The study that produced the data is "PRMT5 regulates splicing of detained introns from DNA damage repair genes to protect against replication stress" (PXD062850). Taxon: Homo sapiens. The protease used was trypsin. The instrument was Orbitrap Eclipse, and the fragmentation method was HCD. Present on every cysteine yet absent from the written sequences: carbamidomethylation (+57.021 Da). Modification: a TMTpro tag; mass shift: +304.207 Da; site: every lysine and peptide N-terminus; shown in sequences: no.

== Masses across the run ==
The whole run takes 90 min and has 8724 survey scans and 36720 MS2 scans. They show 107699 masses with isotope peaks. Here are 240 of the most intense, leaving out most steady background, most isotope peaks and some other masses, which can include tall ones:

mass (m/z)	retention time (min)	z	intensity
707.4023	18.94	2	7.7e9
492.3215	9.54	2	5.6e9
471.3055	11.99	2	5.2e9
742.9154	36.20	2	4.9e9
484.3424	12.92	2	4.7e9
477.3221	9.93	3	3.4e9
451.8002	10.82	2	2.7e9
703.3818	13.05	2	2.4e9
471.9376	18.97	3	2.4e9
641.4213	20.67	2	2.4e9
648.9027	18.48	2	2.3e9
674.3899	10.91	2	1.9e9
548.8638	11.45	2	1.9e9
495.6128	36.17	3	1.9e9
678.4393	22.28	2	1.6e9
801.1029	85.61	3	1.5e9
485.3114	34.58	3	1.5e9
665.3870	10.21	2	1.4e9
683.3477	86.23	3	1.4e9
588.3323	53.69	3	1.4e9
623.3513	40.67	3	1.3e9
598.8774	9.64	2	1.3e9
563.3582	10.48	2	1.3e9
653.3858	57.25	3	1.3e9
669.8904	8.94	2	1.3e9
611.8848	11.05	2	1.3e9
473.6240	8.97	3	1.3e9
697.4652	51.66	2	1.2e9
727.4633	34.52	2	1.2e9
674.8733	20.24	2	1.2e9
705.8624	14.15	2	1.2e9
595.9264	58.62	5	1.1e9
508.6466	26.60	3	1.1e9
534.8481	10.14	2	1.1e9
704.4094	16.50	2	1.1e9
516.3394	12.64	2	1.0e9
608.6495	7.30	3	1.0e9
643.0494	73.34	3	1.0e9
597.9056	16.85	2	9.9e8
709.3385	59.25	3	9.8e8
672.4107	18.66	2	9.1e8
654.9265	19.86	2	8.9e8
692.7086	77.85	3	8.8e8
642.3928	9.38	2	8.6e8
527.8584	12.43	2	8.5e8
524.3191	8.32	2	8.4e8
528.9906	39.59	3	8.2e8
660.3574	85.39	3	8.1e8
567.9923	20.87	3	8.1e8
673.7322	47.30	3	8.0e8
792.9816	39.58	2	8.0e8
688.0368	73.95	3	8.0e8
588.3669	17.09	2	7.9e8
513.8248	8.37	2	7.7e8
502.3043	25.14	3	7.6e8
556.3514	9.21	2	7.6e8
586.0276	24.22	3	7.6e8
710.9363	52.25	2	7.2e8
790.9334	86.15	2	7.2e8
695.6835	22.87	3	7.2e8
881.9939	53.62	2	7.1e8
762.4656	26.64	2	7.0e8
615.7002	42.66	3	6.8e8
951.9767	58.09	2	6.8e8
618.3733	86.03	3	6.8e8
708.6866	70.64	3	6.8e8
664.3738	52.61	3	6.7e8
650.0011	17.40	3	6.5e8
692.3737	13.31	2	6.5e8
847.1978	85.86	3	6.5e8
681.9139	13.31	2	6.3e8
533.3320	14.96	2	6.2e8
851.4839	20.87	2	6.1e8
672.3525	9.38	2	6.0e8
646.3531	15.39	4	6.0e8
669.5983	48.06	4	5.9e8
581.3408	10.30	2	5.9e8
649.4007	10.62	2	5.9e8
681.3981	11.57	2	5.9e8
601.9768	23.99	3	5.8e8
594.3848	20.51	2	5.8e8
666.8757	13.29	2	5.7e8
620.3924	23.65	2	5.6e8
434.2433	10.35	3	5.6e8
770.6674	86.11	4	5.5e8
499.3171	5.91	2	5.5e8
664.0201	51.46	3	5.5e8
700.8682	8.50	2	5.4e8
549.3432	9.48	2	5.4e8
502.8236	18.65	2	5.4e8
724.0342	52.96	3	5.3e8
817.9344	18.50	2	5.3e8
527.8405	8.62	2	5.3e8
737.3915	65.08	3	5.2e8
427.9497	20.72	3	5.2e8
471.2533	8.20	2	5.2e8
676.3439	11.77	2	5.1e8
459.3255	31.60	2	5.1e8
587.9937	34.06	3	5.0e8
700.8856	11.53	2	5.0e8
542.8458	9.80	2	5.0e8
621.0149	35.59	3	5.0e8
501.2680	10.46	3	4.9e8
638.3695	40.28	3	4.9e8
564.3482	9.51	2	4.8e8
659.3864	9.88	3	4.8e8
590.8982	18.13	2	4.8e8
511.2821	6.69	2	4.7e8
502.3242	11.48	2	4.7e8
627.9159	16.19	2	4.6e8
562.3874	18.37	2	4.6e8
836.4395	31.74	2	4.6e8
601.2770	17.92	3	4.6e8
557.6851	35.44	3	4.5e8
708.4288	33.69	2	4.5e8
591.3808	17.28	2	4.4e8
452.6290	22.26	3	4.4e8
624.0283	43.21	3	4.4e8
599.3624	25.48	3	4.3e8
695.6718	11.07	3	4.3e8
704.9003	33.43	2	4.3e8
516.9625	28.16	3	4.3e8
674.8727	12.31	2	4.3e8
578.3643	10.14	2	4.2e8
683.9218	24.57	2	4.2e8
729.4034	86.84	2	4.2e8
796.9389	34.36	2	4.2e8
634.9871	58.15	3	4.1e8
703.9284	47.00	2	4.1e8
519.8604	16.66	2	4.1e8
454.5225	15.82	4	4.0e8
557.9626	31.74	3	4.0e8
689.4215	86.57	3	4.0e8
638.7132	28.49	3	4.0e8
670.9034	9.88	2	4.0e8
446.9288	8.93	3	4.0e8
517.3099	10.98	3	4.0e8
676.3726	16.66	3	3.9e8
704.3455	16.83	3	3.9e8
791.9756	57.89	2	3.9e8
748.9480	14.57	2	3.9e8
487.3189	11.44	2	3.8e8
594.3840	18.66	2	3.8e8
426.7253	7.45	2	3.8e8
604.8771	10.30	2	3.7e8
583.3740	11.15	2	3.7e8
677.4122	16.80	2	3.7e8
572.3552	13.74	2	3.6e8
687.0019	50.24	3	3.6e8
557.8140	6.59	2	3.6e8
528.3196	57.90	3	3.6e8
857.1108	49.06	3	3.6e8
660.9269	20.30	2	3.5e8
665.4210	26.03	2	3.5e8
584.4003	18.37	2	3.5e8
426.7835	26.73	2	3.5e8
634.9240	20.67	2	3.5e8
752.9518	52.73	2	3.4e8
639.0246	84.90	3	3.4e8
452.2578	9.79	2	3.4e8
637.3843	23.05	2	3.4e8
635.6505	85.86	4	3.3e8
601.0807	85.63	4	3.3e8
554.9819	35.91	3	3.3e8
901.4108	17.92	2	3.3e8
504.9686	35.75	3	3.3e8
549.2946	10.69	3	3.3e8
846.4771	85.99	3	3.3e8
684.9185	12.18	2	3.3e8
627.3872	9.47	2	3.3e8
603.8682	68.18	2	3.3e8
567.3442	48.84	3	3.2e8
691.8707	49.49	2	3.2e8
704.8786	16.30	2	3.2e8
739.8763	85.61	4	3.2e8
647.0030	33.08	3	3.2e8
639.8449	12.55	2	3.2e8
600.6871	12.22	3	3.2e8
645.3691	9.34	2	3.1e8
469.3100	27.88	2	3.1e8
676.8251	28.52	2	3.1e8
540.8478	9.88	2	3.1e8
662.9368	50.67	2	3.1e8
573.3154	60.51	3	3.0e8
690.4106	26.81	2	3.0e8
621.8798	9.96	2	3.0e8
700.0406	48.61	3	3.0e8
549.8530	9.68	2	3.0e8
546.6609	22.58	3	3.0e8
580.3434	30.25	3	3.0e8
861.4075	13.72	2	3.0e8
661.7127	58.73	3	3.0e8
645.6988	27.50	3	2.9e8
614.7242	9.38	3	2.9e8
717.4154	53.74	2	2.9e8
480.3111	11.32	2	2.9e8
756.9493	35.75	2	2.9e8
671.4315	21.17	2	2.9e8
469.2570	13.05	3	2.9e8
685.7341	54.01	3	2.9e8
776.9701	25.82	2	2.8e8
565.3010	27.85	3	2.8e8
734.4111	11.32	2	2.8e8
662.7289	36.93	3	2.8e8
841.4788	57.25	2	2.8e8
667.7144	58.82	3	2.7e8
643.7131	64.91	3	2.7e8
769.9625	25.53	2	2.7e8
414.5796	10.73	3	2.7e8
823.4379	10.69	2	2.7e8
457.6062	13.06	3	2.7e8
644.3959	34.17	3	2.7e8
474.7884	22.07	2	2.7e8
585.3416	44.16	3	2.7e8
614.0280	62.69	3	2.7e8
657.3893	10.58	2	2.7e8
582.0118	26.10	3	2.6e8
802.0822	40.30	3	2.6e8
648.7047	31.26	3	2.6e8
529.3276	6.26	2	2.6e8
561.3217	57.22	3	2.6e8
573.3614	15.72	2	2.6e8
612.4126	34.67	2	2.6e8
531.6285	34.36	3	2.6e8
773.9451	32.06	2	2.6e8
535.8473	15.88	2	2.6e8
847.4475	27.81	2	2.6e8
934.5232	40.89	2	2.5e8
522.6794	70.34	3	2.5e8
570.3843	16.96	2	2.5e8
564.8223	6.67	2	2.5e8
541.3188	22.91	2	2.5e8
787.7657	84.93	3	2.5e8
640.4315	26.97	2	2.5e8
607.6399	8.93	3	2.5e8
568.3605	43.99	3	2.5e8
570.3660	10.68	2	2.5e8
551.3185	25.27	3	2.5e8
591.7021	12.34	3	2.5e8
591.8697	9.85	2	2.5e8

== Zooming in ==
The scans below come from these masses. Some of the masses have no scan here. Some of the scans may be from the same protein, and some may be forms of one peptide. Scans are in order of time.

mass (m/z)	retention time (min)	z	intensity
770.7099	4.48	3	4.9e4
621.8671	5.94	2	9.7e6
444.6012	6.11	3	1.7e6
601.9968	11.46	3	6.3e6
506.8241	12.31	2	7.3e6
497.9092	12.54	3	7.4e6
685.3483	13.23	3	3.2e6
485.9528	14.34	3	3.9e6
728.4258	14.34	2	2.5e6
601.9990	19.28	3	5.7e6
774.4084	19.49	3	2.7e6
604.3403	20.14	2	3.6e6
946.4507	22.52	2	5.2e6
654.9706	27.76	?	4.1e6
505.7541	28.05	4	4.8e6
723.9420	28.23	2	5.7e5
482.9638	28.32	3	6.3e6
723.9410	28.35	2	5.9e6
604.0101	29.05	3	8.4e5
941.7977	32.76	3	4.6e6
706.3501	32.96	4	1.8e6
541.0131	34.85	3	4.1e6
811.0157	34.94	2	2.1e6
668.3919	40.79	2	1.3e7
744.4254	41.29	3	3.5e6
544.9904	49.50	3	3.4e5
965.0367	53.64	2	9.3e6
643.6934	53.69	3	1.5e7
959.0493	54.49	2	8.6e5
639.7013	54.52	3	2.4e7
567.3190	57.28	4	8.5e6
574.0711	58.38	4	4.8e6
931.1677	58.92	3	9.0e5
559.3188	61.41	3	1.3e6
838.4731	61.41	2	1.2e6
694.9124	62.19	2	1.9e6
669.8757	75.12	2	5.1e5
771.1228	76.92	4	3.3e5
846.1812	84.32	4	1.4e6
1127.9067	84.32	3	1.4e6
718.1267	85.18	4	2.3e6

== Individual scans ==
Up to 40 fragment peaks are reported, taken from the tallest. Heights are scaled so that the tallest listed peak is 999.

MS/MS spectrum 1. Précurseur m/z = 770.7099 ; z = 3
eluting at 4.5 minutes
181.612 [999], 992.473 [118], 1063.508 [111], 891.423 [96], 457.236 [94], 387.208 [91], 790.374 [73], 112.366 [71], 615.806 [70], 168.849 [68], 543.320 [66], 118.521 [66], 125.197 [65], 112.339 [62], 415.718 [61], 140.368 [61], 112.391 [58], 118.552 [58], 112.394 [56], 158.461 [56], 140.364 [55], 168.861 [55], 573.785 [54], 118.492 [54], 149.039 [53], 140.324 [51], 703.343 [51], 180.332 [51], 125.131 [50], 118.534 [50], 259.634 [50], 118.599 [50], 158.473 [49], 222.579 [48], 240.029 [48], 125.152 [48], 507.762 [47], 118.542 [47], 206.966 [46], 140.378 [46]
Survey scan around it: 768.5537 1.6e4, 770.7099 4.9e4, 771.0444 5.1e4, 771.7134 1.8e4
Rank 1: TADHYWTDPSADELVQR isolated at M+2 (40%)
Peak annotations:
y7 2+ 415.718
y9 2+ 507.762
y11 2+ 615.806
y13 2+ 790.374

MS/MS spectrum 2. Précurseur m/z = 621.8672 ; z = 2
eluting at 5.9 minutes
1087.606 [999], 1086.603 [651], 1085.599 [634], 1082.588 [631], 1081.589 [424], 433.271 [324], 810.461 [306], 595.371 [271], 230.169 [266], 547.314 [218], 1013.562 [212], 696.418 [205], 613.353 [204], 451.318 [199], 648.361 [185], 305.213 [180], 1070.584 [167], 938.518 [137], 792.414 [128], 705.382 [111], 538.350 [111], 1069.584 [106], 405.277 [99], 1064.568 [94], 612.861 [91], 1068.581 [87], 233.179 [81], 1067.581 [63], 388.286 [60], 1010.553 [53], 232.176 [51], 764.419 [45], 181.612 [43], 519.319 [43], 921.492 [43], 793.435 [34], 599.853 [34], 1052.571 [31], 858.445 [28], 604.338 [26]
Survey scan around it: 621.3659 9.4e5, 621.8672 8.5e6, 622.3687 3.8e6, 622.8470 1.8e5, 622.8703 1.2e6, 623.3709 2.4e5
Rank 1: no peptide assigned

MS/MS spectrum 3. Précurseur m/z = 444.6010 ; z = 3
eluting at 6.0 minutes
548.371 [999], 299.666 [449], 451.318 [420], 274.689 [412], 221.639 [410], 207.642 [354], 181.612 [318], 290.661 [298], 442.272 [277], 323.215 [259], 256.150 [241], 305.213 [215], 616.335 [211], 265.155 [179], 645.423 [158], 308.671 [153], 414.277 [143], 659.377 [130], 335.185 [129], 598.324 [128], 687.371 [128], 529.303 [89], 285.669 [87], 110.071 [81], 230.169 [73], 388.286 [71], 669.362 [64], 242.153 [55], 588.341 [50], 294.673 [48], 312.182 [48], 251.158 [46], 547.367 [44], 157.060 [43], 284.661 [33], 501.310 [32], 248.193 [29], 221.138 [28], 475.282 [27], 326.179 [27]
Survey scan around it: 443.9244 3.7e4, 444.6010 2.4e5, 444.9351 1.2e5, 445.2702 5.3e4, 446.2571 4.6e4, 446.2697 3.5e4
Rank 1: HSSAPPK (99%)
Peak annotations:
imm. H 110.071
b1 2+ 221.639
b2-H2O 2+ 256.150
b2 2+ 265.155
y2 2+ 274.689
b3-H2O 2+ 299.666
whole tag 305.213
b3 2+ 308.671
y3 2+ 323.215
b4-H2O 2+ 335.185
a1 414.277
b1 442.272
y1 451.318
a2 501.310
b2 529.303
y2 548.371
a3 588.341
b3-H2O 598.324
b3 616.335
y3 645.423
a4 659.377
b4-H2O 669.362
b4 687.371

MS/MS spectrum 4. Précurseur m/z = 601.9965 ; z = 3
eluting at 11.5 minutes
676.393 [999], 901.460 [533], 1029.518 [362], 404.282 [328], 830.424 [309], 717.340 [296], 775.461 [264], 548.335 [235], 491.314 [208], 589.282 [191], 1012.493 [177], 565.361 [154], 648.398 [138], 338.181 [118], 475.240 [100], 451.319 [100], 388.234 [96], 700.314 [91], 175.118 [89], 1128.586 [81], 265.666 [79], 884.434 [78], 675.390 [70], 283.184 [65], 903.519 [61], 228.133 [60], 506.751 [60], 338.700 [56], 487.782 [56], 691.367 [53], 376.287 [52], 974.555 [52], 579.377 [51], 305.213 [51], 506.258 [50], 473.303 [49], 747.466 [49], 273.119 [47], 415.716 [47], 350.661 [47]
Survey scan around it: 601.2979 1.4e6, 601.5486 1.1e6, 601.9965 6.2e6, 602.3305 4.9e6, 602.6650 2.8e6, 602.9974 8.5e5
Rank 1: VSGQVQALQNHYR (99%)
Peak annotations:
y1 175.118
int(QV) 228.133
int(SGQ) 273.119
whole tag 305.213
y2 338.181
y5-NH3 2+ 350.661
a1 376.287
b1 404.282
y6 2+ 415.716
b2-H2O 473.303
y3 475.240
b2 491.314
y8-NH3 2+ 506.751
b3 548.335
y4 589.282
a4 648.398
b4 676.393
y5-NH3 700.314
y5 717.340
a5 747.466
b5 775.461
y6 830.424
y7-NH3 884.434
y7 901.460
b6 903.519
b7 974.555
y8-NH3 1012.493
y8 1029.518
y9 1128.586

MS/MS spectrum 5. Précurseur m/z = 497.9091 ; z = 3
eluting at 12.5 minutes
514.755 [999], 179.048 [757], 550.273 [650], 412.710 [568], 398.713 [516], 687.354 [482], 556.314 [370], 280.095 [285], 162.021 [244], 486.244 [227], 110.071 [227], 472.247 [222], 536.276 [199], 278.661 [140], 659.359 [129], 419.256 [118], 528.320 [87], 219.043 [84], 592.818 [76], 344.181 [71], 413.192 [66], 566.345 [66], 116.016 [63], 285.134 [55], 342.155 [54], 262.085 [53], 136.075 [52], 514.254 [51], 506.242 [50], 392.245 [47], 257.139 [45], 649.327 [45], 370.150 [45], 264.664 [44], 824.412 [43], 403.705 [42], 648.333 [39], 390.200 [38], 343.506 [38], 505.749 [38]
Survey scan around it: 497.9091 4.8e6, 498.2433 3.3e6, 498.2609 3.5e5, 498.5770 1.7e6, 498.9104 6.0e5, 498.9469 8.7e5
Rank 1: NHMHFGAITC (99%)
Peak annotations:
imm. H 110.071
y1 179.048
int(HF-CO) 257.139
y2-H2O 262.085
b2 2+ 278.661
y2 280.095
int(HF) 285.134
int(HFG) 342.155
b3 2+ 344.181
b4-H2O 2+ 403.705
b4 2+ 412.710
int(HFGA) 413.192
b1 419.256
b5 2+ 486.244
b6-H2O 2+ 505.749
b6-NH3 2+ 506.242
b6 2+ 514.755
a2 528.320
b7 2+ 550.273
b2 556.314
b9-H2O 2+ 648.333
a3 659.359
b3 687.354
b4 824.412

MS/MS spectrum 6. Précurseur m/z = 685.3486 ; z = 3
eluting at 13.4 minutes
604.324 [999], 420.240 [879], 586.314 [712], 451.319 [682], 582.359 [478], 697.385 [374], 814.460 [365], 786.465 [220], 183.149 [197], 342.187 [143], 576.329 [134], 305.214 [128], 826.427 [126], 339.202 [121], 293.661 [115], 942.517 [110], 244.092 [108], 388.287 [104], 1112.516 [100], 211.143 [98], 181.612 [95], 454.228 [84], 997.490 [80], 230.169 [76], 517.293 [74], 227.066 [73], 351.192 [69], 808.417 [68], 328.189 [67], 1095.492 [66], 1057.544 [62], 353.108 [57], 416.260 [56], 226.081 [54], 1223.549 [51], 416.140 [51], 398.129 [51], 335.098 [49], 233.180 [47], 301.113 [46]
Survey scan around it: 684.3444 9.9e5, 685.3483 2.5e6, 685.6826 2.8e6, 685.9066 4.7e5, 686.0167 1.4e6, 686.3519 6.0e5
Rank 1: DPSPIQDGNEDMK (99%)
Peak annotations:
int(PI-CO) 183.149
int(PI) 211.143
int(QD) 244.092
int(QDG) 301.113
whole tag 305.214
int(PIQ) 339.202
int(DGNE) 416.140
b1 420.240
y1 451.319
int(PIQD) 454.228
b2 517.293
a3 576.329
y2 582.359
b3-H2O 586.314
b3 604.324
y3 697.385
a5 786.465
y4-H2O 808.417
b5 814.460
y4 826.427
b6 942.517
y6 997.490
b7 1057.544
y7-NH3 1095.492
y7 1112.516
y8-NH3 1223.549

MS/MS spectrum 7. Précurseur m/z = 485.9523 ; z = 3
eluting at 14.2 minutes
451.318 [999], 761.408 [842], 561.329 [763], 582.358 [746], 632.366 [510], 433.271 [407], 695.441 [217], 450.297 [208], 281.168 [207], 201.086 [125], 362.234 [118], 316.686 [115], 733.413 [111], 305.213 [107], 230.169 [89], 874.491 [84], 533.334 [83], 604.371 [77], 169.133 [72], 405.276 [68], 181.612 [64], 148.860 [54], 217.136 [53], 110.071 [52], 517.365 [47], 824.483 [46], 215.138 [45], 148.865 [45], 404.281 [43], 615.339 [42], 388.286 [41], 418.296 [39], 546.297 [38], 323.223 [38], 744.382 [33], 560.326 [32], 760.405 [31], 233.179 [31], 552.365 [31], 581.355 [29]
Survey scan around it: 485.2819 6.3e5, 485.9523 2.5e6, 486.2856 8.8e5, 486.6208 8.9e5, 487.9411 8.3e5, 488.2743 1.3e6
Rank 1: GAQAELMK (99%)
Peak annotations:
int(AE) 201.086
whole tag 305.213
b1 362.234
a2 405.276
b2 433.271
y1 451.318
a3 533.334
b3 561.329
y2 582.358
a4 604.371
b4-NH3 615.339
b4 632.366
y3 695.441
a5 733.413
b5-NH3 744.382
b5 761.408
y4 824.483
b6 874.491

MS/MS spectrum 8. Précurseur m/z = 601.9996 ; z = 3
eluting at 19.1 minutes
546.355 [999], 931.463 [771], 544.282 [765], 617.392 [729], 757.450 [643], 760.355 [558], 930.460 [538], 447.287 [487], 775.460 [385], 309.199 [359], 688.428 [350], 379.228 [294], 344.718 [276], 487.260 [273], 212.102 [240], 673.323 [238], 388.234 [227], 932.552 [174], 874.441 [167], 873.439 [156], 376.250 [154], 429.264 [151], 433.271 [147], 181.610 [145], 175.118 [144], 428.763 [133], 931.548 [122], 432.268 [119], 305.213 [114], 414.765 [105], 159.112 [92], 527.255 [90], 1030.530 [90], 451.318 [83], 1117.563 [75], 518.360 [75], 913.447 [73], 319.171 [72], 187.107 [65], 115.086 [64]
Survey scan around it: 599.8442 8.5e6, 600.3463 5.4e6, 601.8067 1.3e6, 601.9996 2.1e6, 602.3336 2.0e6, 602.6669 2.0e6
Rank 1: AAVAASVGLSEGPAGSR (99%)
Peak annotations:
int(SV-CO) 159.112
y1 175.118
int(SV) 187.107
whole tag 305.213
y3 319.171
b1 376.250
b2 447.287
y5 487.260
a3 518.360
y6-NH3 527.255
y6 544.282
b3 546.355
b4 617.392
y7 673.323
b5 688.428
b6-H2O 757.450
y8 760.355
b6 775.460
y9 873.439
y9 isotope 874.441
y10 930.460
b8 931.548

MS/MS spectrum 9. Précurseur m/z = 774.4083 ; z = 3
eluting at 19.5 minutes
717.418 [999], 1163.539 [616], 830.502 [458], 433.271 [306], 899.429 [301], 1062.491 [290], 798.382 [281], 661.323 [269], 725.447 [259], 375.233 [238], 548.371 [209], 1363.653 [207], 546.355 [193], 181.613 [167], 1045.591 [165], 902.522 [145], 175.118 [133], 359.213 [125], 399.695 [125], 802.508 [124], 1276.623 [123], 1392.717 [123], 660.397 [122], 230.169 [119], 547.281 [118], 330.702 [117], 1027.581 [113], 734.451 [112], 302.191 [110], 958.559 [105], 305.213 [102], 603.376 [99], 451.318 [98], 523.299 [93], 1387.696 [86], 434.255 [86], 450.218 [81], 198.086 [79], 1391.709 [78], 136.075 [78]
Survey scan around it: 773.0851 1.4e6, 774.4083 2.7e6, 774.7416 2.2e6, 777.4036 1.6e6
Rank 1: QIGGGIQSITYTHNGDISR (99%)
Peak annotations:
imm. Y 136.075
y1 175.118
whole tag 305.213
y3 375.233
y7 2+ 399.695
b1 433.271
y8 2+ 450.218
b2 546.355
y5 547.281
b3 603.376
b4 660.397
y6 661.323
b5 717.418
y7 798.382
a6 802.508
b6 830.502
y8 899.429
b7 958.559
b8-H2O 1027.581
b8 1045.591
y9 1062.491
y10 1163.539
y11 1276.623
y12 1363.653

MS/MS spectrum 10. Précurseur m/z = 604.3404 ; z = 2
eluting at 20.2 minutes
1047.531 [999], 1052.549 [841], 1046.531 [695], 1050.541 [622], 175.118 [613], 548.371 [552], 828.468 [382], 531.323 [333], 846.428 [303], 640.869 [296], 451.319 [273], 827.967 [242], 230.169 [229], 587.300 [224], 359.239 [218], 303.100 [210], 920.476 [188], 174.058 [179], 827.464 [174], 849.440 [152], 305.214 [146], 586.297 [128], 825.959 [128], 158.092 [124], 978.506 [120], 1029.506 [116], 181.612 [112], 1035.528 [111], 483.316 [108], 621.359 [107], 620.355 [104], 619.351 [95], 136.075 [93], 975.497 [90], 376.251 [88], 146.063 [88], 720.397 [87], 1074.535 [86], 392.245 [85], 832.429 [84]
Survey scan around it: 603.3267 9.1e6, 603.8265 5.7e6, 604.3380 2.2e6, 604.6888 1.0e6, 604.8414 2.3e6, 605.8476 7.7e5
Rank 1: AGWTEALR (99%)
Peak annotations:
y1-NH3 158.092
y1 175.118
whole tag 305.214
y3 359.239
b1 376.251
b3 619.351
b4 720.397
y7 832.429
b5 849.440
b6 920.476

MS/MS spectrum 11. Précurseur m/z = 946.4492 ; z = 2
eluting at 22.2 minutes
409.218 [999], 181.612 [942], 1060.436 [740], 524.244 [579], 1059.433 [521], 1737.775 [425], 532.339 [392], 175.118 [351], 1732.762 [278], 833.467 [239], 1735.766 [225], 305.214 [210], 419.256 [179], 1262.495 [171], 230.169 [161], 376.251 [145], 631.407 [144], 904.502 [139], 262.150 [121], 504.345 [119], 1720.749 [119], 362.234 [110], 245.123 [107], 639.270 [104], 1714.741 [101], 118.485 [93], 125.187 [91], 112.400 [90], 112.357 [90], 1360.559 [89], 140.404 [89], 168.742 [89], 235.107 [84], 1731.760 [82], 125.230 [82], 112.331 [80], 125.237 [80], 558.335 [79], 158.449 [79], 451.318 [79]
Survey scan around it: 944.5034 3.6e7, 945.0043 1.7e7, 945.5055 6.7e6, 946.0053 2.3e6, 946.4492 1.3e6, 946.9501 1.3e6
Rank 1: GGLVSDAYGEDDFSR (99%)
Peak annotations:
y1 175.118
int(AY) 235.107
y2-NH3 245.123
y2 262.150
whole tag 305.214
b1 362.234
y3 409.218
b2 419.256
a3 504.345
y4 524.244
b3 532.339
b4 631.407
y5 639.270
b6 833.467
b7 904.502
y9 1059.433
y12 1360.559

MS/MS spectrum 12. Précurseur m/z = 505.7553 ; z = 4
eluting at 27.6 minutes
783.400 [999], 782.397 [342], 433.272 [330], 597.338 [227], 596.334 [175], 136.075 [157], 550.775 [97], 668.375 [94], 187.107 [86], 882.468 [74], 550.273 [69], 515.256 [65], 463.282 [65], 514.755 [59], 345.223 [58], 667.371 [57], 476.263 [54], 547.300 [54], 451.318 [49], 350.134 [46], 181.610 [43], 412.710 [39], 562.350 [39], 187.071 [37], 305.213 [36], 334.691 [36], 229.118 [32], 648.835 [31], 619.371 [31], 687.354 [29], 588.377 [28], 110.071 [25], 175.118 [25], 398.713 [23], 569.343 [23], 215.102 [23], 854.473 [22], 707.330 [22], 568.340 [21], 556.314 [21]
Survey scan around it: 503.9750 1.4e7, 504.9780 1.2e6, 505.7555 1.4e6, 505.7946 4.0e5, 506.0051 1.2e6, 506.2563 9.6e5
Compared with scan 5, this peptide measures about 528.29 Da heavier. Recurring here: that scan's b2, b3, b4 2+, b6 2+ and b7 2+. Moved by the same mass: scan 5's y1 to 707.330 (y6 here).
Rank 1: NHMHFGAITCAMGIR (90%)
Peak annotations:
imm. H 110.071
y1 175.118
whole tag 305.213
y3 345.223
b4 2+ 412.710
y4 476.263
b6 2+ 514.755
b6 2+ isotope 515.256
y5 547.300
b7 2+ 550.273
b2 556.314
b3 687.354
y6 707.330

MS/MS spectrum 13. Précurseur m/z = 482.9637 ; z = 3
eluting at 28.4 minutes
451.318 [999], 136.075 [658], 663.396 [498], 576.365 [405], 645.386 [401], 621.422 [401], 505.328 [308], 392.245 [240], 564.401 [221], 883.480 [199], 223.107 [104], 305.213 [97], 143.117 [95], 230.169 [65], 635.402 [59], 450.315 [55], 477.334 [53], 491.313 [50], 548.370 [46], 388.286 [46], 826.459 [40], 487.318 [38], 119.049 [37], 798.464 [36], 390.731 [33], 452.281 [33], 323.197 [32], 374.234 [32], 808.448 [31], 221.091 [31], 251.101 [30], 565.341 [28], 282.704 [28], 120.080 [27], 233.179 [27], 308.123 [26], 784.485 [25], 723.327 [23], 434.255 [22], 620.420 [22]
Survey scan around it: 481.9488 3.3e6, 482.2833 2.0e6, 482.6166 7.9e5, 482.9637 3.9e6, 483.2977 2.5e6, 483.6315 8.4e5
Rank 1: SLASYGLK (99%)
Peak annotations:
imm. Y 136.075
int(YG) 221.091
int(SY-CO) 223.107
int(SY) 251.101
y2 2+ 282.704
whole tag 305.213
int(SYG) 308.123
b1 392.245
y1 451.318
a2 477.334
b2-H2O 487.318
b2 505.328
a3 548.370
y2 564.401
b3 576.365
y3 621.422
a4 635.402
b4-H2O 645.386
b4 663.396
y4 784.485
a5 798.464
b5-H2O 808.448
b5 826.459
b6 883.480

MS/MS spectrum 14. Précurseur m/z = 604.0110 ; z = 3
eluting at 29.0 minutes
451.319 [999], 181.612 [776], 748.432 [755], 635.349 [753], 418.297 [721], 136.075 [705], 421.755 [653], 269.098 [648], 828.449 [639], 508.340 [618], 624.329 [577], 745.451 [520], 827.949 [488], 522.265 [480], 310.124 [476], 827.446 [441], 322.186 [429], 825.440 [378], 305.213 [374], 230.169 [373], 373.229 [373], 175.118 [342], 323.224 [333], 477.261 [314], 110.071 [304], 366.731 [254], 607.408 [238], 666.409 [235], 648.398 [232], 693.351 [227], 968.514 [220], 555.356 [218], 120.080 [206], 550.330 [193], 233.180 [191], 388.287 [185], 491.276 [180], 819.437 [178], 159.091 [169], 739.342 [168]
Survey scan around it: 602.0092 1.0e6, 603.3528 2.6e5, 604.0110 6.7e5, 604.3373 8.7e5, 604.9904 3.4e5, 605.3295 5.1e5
Rank 1: YQDRDSLIAGVIR (60%)
Peak annotations:
imm. Y 136.075
y1 175.118
whole tag 305.213
y10 2+ 550.330
b3-H2O 693.351

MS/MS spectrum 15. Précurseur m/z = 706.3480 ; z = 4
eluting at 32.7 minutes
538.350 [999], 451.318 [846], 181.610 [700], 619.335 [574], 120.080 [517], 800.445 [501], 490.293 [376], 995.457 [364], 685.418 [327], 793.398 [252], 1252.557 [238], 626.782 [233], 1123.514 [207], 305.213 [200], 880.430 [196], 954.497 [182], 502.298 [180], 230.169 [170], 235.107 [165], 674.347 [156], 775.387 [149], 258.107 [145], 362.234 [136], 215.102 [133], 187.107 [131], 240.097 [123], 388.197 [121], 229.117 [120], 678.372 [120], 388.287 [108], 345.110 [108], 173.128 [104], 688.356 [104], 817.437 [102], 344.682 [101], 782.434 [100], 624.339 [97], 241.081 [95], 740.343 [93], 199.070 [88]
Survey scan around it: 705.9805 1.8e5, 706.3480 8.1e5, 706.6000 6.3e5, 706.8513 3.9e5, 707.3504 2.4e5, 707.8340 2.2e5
Rank 1: GQESSSDQEQVDVESIDFSK (99%)
Peak annotations:
imm. F 120.080
int(VD-CO) 187.107
int(VD) 215.102
int(VE) 229.117
int(FS) 235.107
int(QE-H2O) 240.097
int(QE) 258.107
whole tag 305.213
b1 362.234
y1 451.318
b2 490.293
y2 538.350
b3 619.335
y3 685.418
b4-H2O 688.356
b5-H2O 775.387
y4-H2O 782.434
b5 793.398
y4 800.445
b6 880.430
b7 995.457
b8 1123.514
b9 1252.557

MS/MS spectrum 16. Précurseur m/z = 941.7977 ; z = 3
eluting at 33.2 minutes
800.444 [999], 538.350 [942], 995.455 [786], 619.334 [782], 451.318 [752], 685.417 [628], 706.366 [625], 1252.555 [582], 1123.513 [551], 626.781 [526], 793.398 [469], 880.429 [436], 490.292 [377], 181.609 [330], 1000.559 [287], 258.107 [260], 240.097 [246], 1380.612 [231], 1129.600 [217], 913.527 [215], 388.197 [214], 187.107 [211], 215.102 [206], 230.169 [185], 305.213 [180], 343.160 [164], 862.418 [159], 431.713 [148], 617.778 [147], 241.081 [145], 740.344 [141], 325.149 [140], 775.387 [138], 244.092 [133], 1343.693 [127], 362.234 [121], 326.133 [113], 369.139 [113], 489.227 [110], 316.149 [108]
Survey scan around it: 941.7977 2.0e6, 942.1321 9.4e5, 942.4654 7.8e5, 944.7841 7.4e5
Rank 1: GQESSSDQEQVDVESIDFSK isolated at M+1 (99%)
Peak annotations:
int(VD-CO) 187.107
int(VD) 215.102
int(QE-H2O) 240.097
int(DQ) 244.092
int(QE) 258.107
whole tag 305.213
int(VES) 316.149
int(QVD) 343.160
b1 362.234
y1 451.318
b2 490.292
y2 538.350
b3 619.334
y3 685.417
b4 706.366
b5-H2O 775.387
b5 793.398
y4 800.444
b6-H2O 862.418
b6 880.429
y5 913.527
b7 995.455
y6 1000.559
b8 1123.513
y7 1129.600
b9 1252.555
y9 1343.693
b10 1380.612

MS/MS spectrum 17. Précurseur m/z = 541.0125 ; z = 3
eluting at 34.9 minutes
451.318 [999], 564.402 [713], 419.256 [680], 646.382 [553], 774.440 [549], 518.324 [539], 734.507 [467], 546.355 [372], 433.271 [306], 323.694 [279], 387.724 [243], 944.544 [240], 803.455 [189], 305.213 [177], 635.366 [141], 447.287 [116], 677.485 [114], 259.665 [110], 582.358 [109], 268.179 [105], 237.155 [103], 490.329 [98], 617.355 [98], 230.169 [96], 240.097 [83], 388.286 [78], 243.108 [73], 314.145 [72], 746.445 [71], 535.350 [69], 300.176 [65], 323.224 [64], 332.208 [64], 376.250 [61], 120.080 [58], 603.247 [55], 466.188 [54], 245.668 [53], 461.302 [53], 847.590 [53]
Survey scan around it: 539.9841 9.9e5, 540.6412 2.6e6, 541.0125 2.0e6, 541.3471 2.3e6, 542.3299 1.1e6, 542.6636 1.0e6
Rank 1: NVQQIGILK (99%)
Peak annotations:
whole tag 305.213
b1 419.256
y1 451.318
a2 490.329
b2 518.324
y2 564.402
b3 646.382
y3 677.485
y4 734.507
a4 746.445
b4 774.440
y5 847.590
b6 944.544

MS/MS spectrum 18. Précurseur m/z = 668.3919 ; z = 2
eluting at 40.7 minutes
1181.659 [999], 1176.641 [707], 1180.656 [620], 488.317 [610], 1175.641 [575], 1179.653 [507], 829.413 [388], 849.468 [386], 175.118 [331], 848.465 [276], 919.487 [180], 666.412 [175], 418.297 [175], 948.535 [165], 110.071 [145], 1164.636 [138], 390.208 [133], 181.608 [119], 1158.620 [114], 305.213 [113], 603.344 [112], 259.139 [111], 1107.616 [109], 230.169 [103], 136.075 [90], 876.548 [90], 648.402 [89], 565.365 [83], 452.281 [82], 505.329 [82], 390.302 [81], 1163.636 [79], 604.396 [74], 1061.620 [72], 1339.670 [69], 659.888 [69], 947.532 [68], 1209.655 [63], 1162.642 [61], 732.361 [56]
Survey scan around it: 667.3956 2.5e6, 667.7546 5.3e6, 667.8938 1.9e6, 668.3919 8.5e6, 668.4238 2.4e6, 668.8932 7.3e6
Rank 1: LSVEDVLTR (99%)
Peak annotations:
y1 175.118
y2-NH3 259.139
whole tag 305.213
a1 390.302
b1 418.297
y4 488.317
b2 505.329
y5 603.344
b3 604.396
b5 848.465
b6 947.532
Probable second peptide in the scan: FLTPIYHPNIDSAGR (3+), giving y4 390.208, b2 565.365, b3 666.412, y7 732.361, y8 829.413, b5 876.548, y12 1339.670

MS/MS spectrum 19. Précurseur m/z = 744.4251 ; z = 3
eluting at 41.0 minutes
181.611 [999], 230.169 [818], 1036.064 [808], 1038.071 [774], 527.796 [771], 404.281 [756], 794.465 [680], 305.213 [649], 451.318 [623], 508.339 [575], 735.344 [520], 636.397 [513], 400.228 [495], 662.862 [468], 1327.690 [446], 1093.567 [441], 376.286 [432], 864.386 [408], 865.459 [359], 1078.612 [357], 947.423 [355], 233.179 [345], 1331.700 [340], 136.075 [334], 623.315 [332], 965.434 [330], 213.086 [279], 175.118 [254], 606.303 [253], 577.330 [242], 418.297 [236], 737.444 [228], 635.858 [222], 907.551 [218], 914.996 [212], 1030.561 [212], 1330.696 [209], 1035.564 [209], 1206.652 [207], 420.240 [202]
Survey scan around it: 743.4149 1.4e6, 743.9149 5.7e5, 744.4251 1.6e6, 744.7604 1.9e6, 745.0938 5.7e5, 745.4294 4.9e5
Rank 1: VTELEQQVAQAKTR with a sodium ion in place of a proton (+21.982 Da); the site is not settled (25%); alternatively VSVAARDGSFTVSAQK (5%)
More than one sequence is compatible with the scan.
Peak annotations, assuming the first:
y1 175.118
whole tag 305.213
a1 376.286
b1 404.281
y5 907.551

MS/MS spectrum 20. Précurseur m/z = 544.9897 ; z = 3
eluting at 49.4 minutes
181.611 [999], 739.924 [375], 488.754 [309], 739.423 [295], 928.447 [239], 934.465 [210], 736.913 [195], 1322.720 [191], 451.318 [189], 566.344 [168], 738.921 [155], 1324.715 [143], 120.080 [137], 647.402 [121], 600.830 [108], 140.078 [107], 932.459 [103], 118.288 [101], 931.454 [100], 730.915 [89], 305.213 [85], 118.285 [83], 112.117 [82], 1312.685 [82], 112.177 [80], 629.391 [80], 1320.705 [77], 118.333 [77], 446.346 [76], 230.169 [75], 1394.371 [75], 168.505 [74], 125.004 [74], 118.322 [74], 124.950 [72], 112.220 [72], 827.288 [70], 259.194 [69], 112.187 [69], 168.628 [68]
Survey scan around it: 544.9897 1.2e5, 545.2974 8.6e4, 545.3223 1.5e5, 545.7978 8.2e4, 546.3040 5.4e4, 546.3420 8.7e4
Rank 1: unknown

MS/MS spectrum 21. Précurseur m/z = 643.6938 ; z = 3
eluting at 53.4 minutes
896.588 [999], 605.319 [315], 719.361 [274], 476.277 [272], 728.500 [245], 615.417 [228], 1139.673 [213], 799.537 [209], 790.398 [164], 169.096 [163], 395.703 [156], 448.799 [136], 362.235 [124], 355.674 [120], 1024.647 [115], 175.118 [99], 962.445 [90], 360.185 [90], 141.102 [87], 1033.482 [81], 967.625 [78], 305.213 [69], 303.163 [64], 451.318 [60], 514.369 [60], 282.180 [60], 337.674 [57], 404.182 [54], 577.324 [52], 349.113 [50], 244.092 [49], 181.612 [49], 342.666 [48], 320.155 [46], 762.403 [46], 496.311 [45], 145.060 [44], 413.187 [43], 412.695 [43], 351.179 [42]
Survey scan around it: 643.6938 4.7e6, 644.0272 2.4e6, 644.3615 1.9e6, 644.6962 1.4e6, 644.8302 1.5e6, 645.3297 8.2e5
Rank 1: GNENAN(deam)GAPAITLLIR (99%)
Peak annotations:
int(AP-CO) 141.102
int(AP) 169.096
y1 175.118
int(NE) 244.092
int(PAI) 282.180
whole tag 305.213
b1 362.235
y8 2+ 448.799
b2 476.277
int(PAITL) 496.311
y4 514.369
a3 577.324
b3 605.319
y5 615.417
b4 719.361
y6 728.500
a5 762.403
b5 790.398
y7 799.537
y8 896.588
b7 962.445
y9 967.625
y10 1024.647
b8 1033.482
y11 1139.673

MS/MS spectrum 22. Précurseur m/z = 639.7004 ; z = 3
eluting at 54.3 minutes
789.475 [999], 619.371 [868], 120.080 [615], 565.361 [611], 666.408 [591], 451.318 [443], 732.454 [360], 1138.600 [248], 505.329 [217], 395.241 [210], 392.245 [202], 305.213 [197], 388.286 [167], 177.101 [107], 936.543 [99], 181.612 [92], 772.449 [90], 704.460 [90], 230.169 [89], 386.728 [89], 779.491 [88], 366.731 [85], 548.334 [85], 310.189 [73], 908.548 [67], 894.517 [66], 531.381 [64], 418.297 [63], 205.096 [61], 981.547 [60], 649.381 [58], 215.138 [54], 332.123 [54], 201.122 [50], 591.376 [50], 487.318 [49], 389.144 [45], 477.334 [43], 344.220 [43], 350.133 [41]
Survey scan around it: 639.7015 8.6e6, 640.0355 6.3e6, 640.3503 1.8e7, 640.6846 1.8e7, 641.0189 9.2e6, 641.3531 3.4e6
Rank 1: SINLGFSDLTNK (99%)
Peak annotations:
imm. F 120.080
int(GF-CO) 177.101
int(GF) 205.096
int(LT) 215.138
whole tag 305.213
int(FSD-H2O) 332.123
int(FSD) 350.133
b1 392.245
y1 451.318
a2 477.334
b2-H2O 487.318
b2 505.329
y2-NH3 548.334
y2 565.361
a3 591.376
b3 619.371
y3-NH3 649.381
y3 666.408
a4 704.460
b4 732.454
b5-NH3 772.449
y4 779.491
b5 789.475
y5 894.517
a6 908.548
b6 936.543
y6 981.547
b8 1138.600

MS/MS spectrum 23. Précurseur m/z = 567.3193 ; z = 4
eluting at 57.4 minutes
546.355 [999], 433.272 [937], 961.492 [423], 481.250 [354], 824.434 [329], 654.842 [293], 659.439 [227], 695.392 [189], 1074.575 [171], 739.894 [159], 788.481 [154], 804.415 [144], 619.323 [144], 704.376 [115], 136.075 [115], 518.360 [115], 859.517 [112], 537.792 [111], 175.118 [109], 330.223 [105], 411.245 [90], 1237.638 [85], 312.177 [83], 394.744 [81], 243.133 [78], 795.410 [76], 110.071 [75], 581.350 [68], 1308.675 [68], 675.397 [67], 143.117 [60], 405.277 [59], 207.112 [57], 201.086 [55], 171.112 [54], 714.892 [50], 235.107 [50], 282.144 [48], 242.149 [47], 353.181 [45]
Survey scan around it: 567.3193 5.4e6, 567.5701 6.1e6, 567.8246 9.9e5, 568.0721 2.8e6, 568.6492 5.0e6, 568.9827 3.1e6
Rank 1: QILEAVAYLHENGIVHR (99%)
Peak annotations:
imm. H 110.071
imm. Y 136.075
int(AV-CO) 143.117
int(AV) 171.112
y1 175.118
int(EA) 201.086
int(AY-CO) 207.112
int(AY) 235.107
int(AVA) 242.149
int(LE) 243.133
y2 312.177
a1 405.277
y3 411.245
b1 433.272
y8 2+ 481.250
a2 518.360
y9 2+ 537.792
b2 546.355
y5 581.350
y10 2+ 619.323
y11 2+ 654.842
b3 659.439
y6 695.392
y12 2+ 704.376
y13 2+ 739.894
b4 788.481
y14-H2O 2+ 795.410
y14 2+ 804.415
y7 824.434
b5 859.517
y8 961.492
y9 1074.575
y10 1237.638
y11 1308.675

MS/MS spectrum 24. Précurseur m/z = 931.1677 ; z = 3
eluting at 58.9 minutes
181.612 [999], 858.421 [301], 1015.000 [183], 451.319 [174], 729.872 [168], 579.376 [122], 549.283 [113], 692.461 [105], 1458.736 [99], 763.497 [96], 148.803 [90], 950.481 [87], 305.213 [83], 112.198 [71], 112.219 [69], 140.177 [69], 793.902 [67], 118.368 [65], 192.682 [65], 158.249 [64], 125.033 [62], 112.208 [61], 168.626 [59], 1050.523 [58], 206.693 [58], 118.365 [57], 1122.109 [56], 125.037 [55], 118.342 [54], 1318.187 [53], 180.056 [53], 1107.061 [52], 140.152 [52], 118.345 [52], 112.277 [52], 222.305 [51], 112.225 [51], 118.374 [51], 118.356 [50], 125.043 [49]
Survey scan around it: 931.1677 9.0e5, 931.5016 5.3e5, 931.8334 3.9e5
Rank 1: EDVRPEEIADQELAEALQK (99%)
Peak annotations:
whole tag 305.213
y1 451.319
b2 549.283
y2 579.376
y3 692.461
b10 2+ 729.872
y4 763.497
b11 2+ 793.902
b12 2+ 858.421
b14 2+ 950.481
b15 2+ 1015.000
b16 2+ 1050.523
b17 2+ 1107.061
y17 2+ 1122.109
b10 1458.736

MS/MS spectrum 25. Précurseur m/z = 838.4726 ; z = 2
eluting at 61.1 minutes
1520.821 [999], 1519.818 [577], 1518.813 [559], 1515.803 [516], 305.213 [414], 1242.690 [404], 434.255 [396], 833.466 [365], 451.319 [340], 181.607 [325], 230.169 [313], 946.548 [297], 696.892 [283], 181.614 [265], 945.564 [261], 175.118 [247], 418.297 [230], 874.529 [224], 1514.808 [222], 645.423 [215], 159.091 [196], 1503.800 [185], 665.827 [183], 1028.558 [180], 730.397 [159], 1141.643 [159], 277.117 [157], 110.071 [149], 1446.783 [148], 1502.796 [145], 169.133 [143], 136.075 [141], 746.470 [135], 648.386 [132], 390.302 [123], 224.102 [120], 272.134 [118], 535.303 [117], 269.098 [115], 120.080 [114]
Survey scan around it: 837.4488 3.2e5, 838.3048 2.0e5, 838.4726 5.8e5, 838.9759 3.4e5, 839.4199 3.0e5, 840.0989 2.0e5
Rank 1: ETLGQIWALANR (99%)
Peak annotations:
imm. W 159.091
y1 175.118
y2-NH3 272.134
whole tag 305.213
b1 434.255
b2 535.303
b3 648.386
y6 730.397
b5 833.466
b6 946.548
y9 1028.558
y10 1141.643
y11 1242.690

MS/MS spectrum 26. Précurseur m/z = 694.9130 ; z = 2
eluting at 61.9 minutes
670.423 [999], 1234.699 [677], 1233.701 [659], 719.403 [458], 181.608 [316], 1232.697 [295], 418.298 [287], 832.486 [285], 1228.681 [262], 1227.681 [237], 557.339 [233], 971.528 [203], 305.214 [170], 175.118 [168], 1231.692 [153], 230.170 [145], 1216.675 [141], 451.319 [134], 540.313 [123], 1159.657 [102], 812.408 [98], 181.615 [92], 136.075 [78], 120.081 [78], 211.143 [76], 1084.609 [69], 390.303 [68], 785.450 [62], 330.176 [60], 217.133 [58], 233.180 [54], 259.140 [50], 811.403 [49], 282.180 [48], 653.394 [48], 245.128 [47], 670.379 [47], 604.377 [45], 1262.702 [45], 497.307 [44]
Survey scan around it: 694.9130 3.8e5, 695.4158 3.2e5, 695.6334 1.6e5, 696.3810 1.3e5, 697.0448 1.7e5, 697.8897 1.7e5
Rank 1: LWDIPLATR (99%)
Peak annotations:
y1 175.118
int(IP) 211.143
y2-NH3 259.140
int(PLA) 282.180
whole tag 305.214
y3-NH3 330.176
a1 390.303
b1 418.298
y5-NH3 540.313
y5 557.339
b2 604.377
y6-NH3 653.394
y6 670.423
b3 719.403
y7 785.450
b4 832.486
y8 971.528

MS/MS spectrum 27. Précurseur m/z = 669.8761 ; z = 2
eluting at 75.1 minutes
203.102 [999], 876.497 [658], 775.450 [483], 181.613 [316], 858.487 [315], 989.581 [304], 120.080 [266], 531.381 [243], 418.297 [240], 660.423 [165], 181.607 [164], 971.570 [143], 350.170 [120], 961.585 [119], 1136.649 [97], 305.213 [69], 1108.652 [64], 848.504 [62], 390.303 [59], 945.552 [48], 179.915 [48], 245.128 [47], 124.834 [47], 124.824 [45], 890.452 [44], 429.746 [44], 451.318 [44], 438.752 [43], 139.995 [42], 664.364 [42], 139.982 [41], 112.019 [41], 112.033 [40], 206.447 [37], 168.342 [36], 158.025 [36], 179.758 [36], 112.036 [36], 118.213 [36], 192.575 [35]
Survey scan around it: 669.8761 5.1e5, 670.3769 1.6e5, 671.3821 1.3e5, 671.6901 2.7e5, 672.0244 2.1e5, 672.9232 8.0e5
Rank 1: LLEDTLFPS (99%)
Peak annotations:
imm. F 120.080
y2 203.102
int(FP) 245.128
whole tag 305.213
y3 350.170
a1 390.303
b1 418.297
b2 531.381
b3 660.423
b4 775.450
a5 848.504
b5-H2O 858.487
b5 876.497
a6 961.585
b6-H2O 971.570
b6 989.581
a7 1108.652
b7 1136.649

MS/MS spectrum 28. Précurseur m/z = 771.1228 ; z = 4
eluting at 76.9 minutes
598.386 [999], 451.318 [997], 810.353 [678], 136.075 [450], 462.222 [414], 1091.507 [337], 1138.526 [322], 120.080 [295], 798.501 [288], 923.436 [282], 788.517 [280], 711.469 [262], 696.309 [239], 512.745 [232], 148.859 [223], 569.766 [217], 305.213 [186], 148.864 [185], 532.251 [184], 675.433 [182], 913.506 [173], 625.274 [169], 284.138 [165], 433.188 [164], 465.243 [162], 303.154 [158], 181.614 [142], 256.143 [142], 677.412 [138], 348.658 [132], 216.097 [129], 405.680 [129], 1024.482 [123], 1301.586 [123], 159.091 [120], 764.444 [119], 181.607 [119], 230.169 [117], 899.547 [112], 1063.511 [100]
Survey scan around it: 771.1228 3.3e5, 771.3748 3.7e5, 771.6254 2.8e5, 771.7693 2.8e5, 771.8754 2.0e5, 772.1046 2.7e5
Rank 1: CCANLTGGYMVMGDSFNTSLFK (99%)
Peak annotations:
imm. F 120.080
imm. Y 136.075
int(NT) 216.097
whole tag 305.213
y1 451.318
b1 465.243
y2 598.386
b2 625.274
b3 696.309
y3 711.469
y4 798.501
b4 810.353
y5 899.547
b5 923.436
b6 1024.482
b8 1138.526
b9 1301.586

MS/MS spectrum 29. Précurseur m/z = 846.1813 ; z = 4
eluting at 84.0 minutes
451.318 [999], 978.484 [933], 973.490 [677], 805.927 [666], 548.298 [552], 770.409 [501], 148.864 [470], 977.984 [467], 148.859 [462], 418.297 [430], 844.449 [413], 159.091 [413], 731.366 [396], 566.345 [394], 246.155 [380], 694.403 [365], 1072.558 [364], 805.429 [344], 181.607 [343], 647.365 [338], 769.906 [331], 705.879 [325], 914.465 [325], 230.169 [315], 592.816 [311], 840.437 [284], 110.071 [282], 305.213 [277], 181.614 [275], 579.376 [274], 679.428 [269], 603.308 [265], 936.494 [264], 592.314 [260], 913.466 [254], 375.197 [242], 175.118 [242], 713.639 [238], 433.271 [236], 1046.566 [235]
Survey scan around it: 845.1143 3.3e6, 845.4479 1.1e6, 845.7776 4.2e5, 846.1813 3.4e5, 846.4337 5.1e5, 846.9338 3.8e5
Rank 1: IQEELEHLNQASEEINQVELQLDEAR (99%)
Peak annotations:
imm. H 110.071
y1 175.118
y2 246.155
whole tag 305.213
y3 375.197
b1 418.297
b7 2+ 592.314
b7 2+ isotope 592.816
y5 603.308
b9 2+ 705.879
y6 731.366
b10 2+ 769.906
b10 2+ isotope 770.409
b11 2+ 805.429
b11 2+ isotope 805.927
y7 844.449
b13 2+ 913.466
y8 973.490
b14 2+ 977.984
b14 2+ isotope 978.484
b6 1046.566
y9 1072.558

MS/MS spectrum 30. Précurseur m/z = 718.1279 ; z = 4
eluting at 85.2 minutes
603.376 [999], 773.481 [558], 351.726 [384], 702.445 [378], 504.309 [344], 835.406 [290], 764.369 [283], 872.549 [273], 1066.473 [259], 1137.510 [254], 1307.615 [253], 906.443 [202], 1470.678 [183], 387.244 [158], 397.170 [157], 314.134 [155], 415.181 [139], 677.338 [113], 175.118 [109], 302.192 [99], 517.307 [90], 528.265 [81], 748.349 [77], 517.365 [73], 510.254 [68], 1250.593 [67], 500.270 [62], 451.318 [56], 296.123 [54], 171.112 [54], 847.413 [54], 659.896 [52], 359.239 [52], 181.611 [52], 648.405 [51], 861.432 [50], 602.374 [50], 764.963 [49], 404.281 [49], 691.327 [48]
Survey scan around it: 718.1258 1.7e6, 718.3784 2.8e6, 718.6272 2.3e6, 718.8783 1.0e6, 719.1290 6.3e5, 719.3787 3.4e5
Rank 1: AGAVVAVPTDTLYGLACAASCSAALR (99%)
Peak annotations:
int(AV) 171.112
y1 175.118
int(PTD-H2O) 296.123
int(PTD) 314.134
y3 359.239
int(PTDT) 415.181
b3 504.309
y5 517.307
int(PTDTL) 528.265
b4 603.376
y6 677.338
int(PTDTLY) 691.327
b5 702.445
y7 764.369
b6 773.481
y8 835.406
b7 872.549
y9 906.443
y10 1066.473
y11 1137.510
y12 1250.593
y13 1307.615
y14 1470.678

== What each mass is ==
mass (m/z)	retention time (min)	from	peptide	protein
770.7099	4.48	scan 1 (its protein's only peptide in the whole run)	TADHYWTDPSADELVQR isolated at M+2 (only a guess)	SGSM2, if the peptide is right (rests on one peptide)
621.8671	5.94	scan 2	no label	-
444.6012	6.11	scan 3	HSSAPPK	SUPT16H (or a close relative)
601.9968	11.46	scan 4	VSGQVQALQNHYR	POLRMT
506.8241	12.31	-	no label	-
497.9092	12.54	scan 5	NHMHFGAITC	SUPT16H
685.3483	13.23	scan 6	DPSPIQDGNEDMK	CAMK4
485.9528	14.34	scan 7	GAQAELMK	CAMK4
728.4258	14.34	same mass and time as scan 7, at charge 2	GAQAELMK	CAMK4
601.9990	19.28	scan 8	AAVAASVGLSEGPAGSR	YRDC
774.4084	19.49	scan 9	QIGGGIQSITYTHNGDISR	POLRMT
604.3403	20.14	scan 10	AGWTEALR	YRDC
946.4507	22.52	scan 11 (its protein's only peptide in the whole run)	GGLVSDAYGEDDFSR	SAP30BP (rests on one peptide)
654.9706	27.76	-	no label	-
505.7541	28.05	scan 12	NHMHFGAITCAMGIR	SUPT16H
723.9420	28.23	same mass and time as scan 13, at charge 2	SLASYGLK	DDI2
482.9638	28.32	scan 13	SLASYGLK	DDI2
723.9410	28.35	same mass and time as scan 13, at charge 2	SLASYGLK	DDI2
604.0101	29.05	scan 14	YQDRDSLIAGVIR (uncertain)	TBC1D17, if the peptide is right
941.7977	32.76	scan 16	GQESSSDQEQVDVESIDFSK isolated at M+1	CHAMP1
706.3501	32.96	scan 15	GQESSSDQEQVDVESIDFSK	CHAMP1
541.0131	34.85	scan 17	NVQQIGILK	POLRMT
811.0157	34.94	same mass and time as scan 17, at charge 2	NVQQIGILK	POLRMT
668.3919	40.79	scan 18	LSVEDVLTR	TBC1D17
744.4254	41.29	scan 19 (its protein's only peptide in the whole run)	VTELEQQVAQAKTR and a sodium ion in place of a proton (+21.982 Da), position not fixed by the fragments (only a guess)	SH3BP5L, if the peptide is right (rests on one peptide)
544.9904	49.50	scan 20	no label	-
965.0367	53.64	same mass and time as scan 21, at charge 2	GNENAN(deam)GAPAITLLIR	SUPT16H
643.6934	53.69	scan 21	GNENAN(deam)GAPAITLLIR	SUPT16H
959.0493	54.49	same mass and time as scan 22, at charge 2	SINLGFSDLTNK	SUPT16H
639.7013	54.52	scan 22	SINLGFSDLTNK	SUPT16H
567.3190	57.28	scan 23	QILEAVAYLHENGIVHR	CAMK4
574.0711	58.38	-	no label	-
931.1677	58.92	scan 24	EDVRPEEIADQELAEALQK	DDI2
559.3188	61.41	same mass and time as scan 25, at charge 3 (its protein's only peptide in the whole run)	ETLGQIWALANR	SYNRG (rests on one peptide)
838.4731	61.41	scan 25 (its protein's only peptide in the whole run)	ETLGQIWALANR	SYNRG (rests on one peptide)
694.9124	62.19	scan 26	LWDIPLATR	ANKZF1
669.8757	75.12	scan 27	LLEDTLFPS	CHAMP1
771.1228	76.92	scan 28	CCANLTGGYMVMGDSFNTSLFK	SEC23B
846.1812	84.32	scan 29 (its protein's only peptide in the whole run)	IQEELEHLNQASEEINQVELQLDEAR	SH3BP5L (rests on one peptide)
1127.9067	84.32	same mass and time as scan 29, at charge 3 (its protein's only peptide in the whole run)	IQEELEHLNQASEEINQVELQLDEAR	SH3BP5L (rests on one peptide)
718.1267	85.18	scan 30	AGAVVAVPTDTLYGLACAASCSAALR	YRDC

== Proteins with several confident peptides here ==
- Scans 3, 5, 12, 21 and 22: 5 peptides of FACT complex subunit SPT16 (SUPT16H, Q9Y5B9). These scans cover residues 93-108, 264-278, 378-389 and 1037-1043 of its 1047 residues. 1 of the peptides could also come from a close relative.
- Scans 4, 9 and 17: 3 peptides of DNA-directed RNA polymerase, mitochondrial (POLRMT, O00411). These scans cover residues 519-531, 614-622 and 1090-1108 of its 1230 residues.
- Scans 6, 7 and 23: 3 peptides of Calcium/calmodulin-dependent protein kinase type IV (CAMK4, Q16566). These scans cover residues 147-163, 358-370 and 389-396 of its 473 residues.
- Scans 8, 10 and 30: 3 peptides of Threonylcarbamoyl-AMP synthase (YRDC, Q86U90). These scans cover residues 12-28, 64-71 and 79-104 of its 279 residues.
- Scans 13 and 24: 2 peptides of Protein DDI1 homolog 2 (DDI2, Q5TDH0). These scans cover residues 60-67 and 371-389 of its 399 residues.
- Scans 15, 16 and 27: 2 peptides of Chromosome alignment-maintaining phosphoprotein 1 (CHAMP1, Q96JM3). These scans cover residues 607-615 and 648-667 of its 812 residues.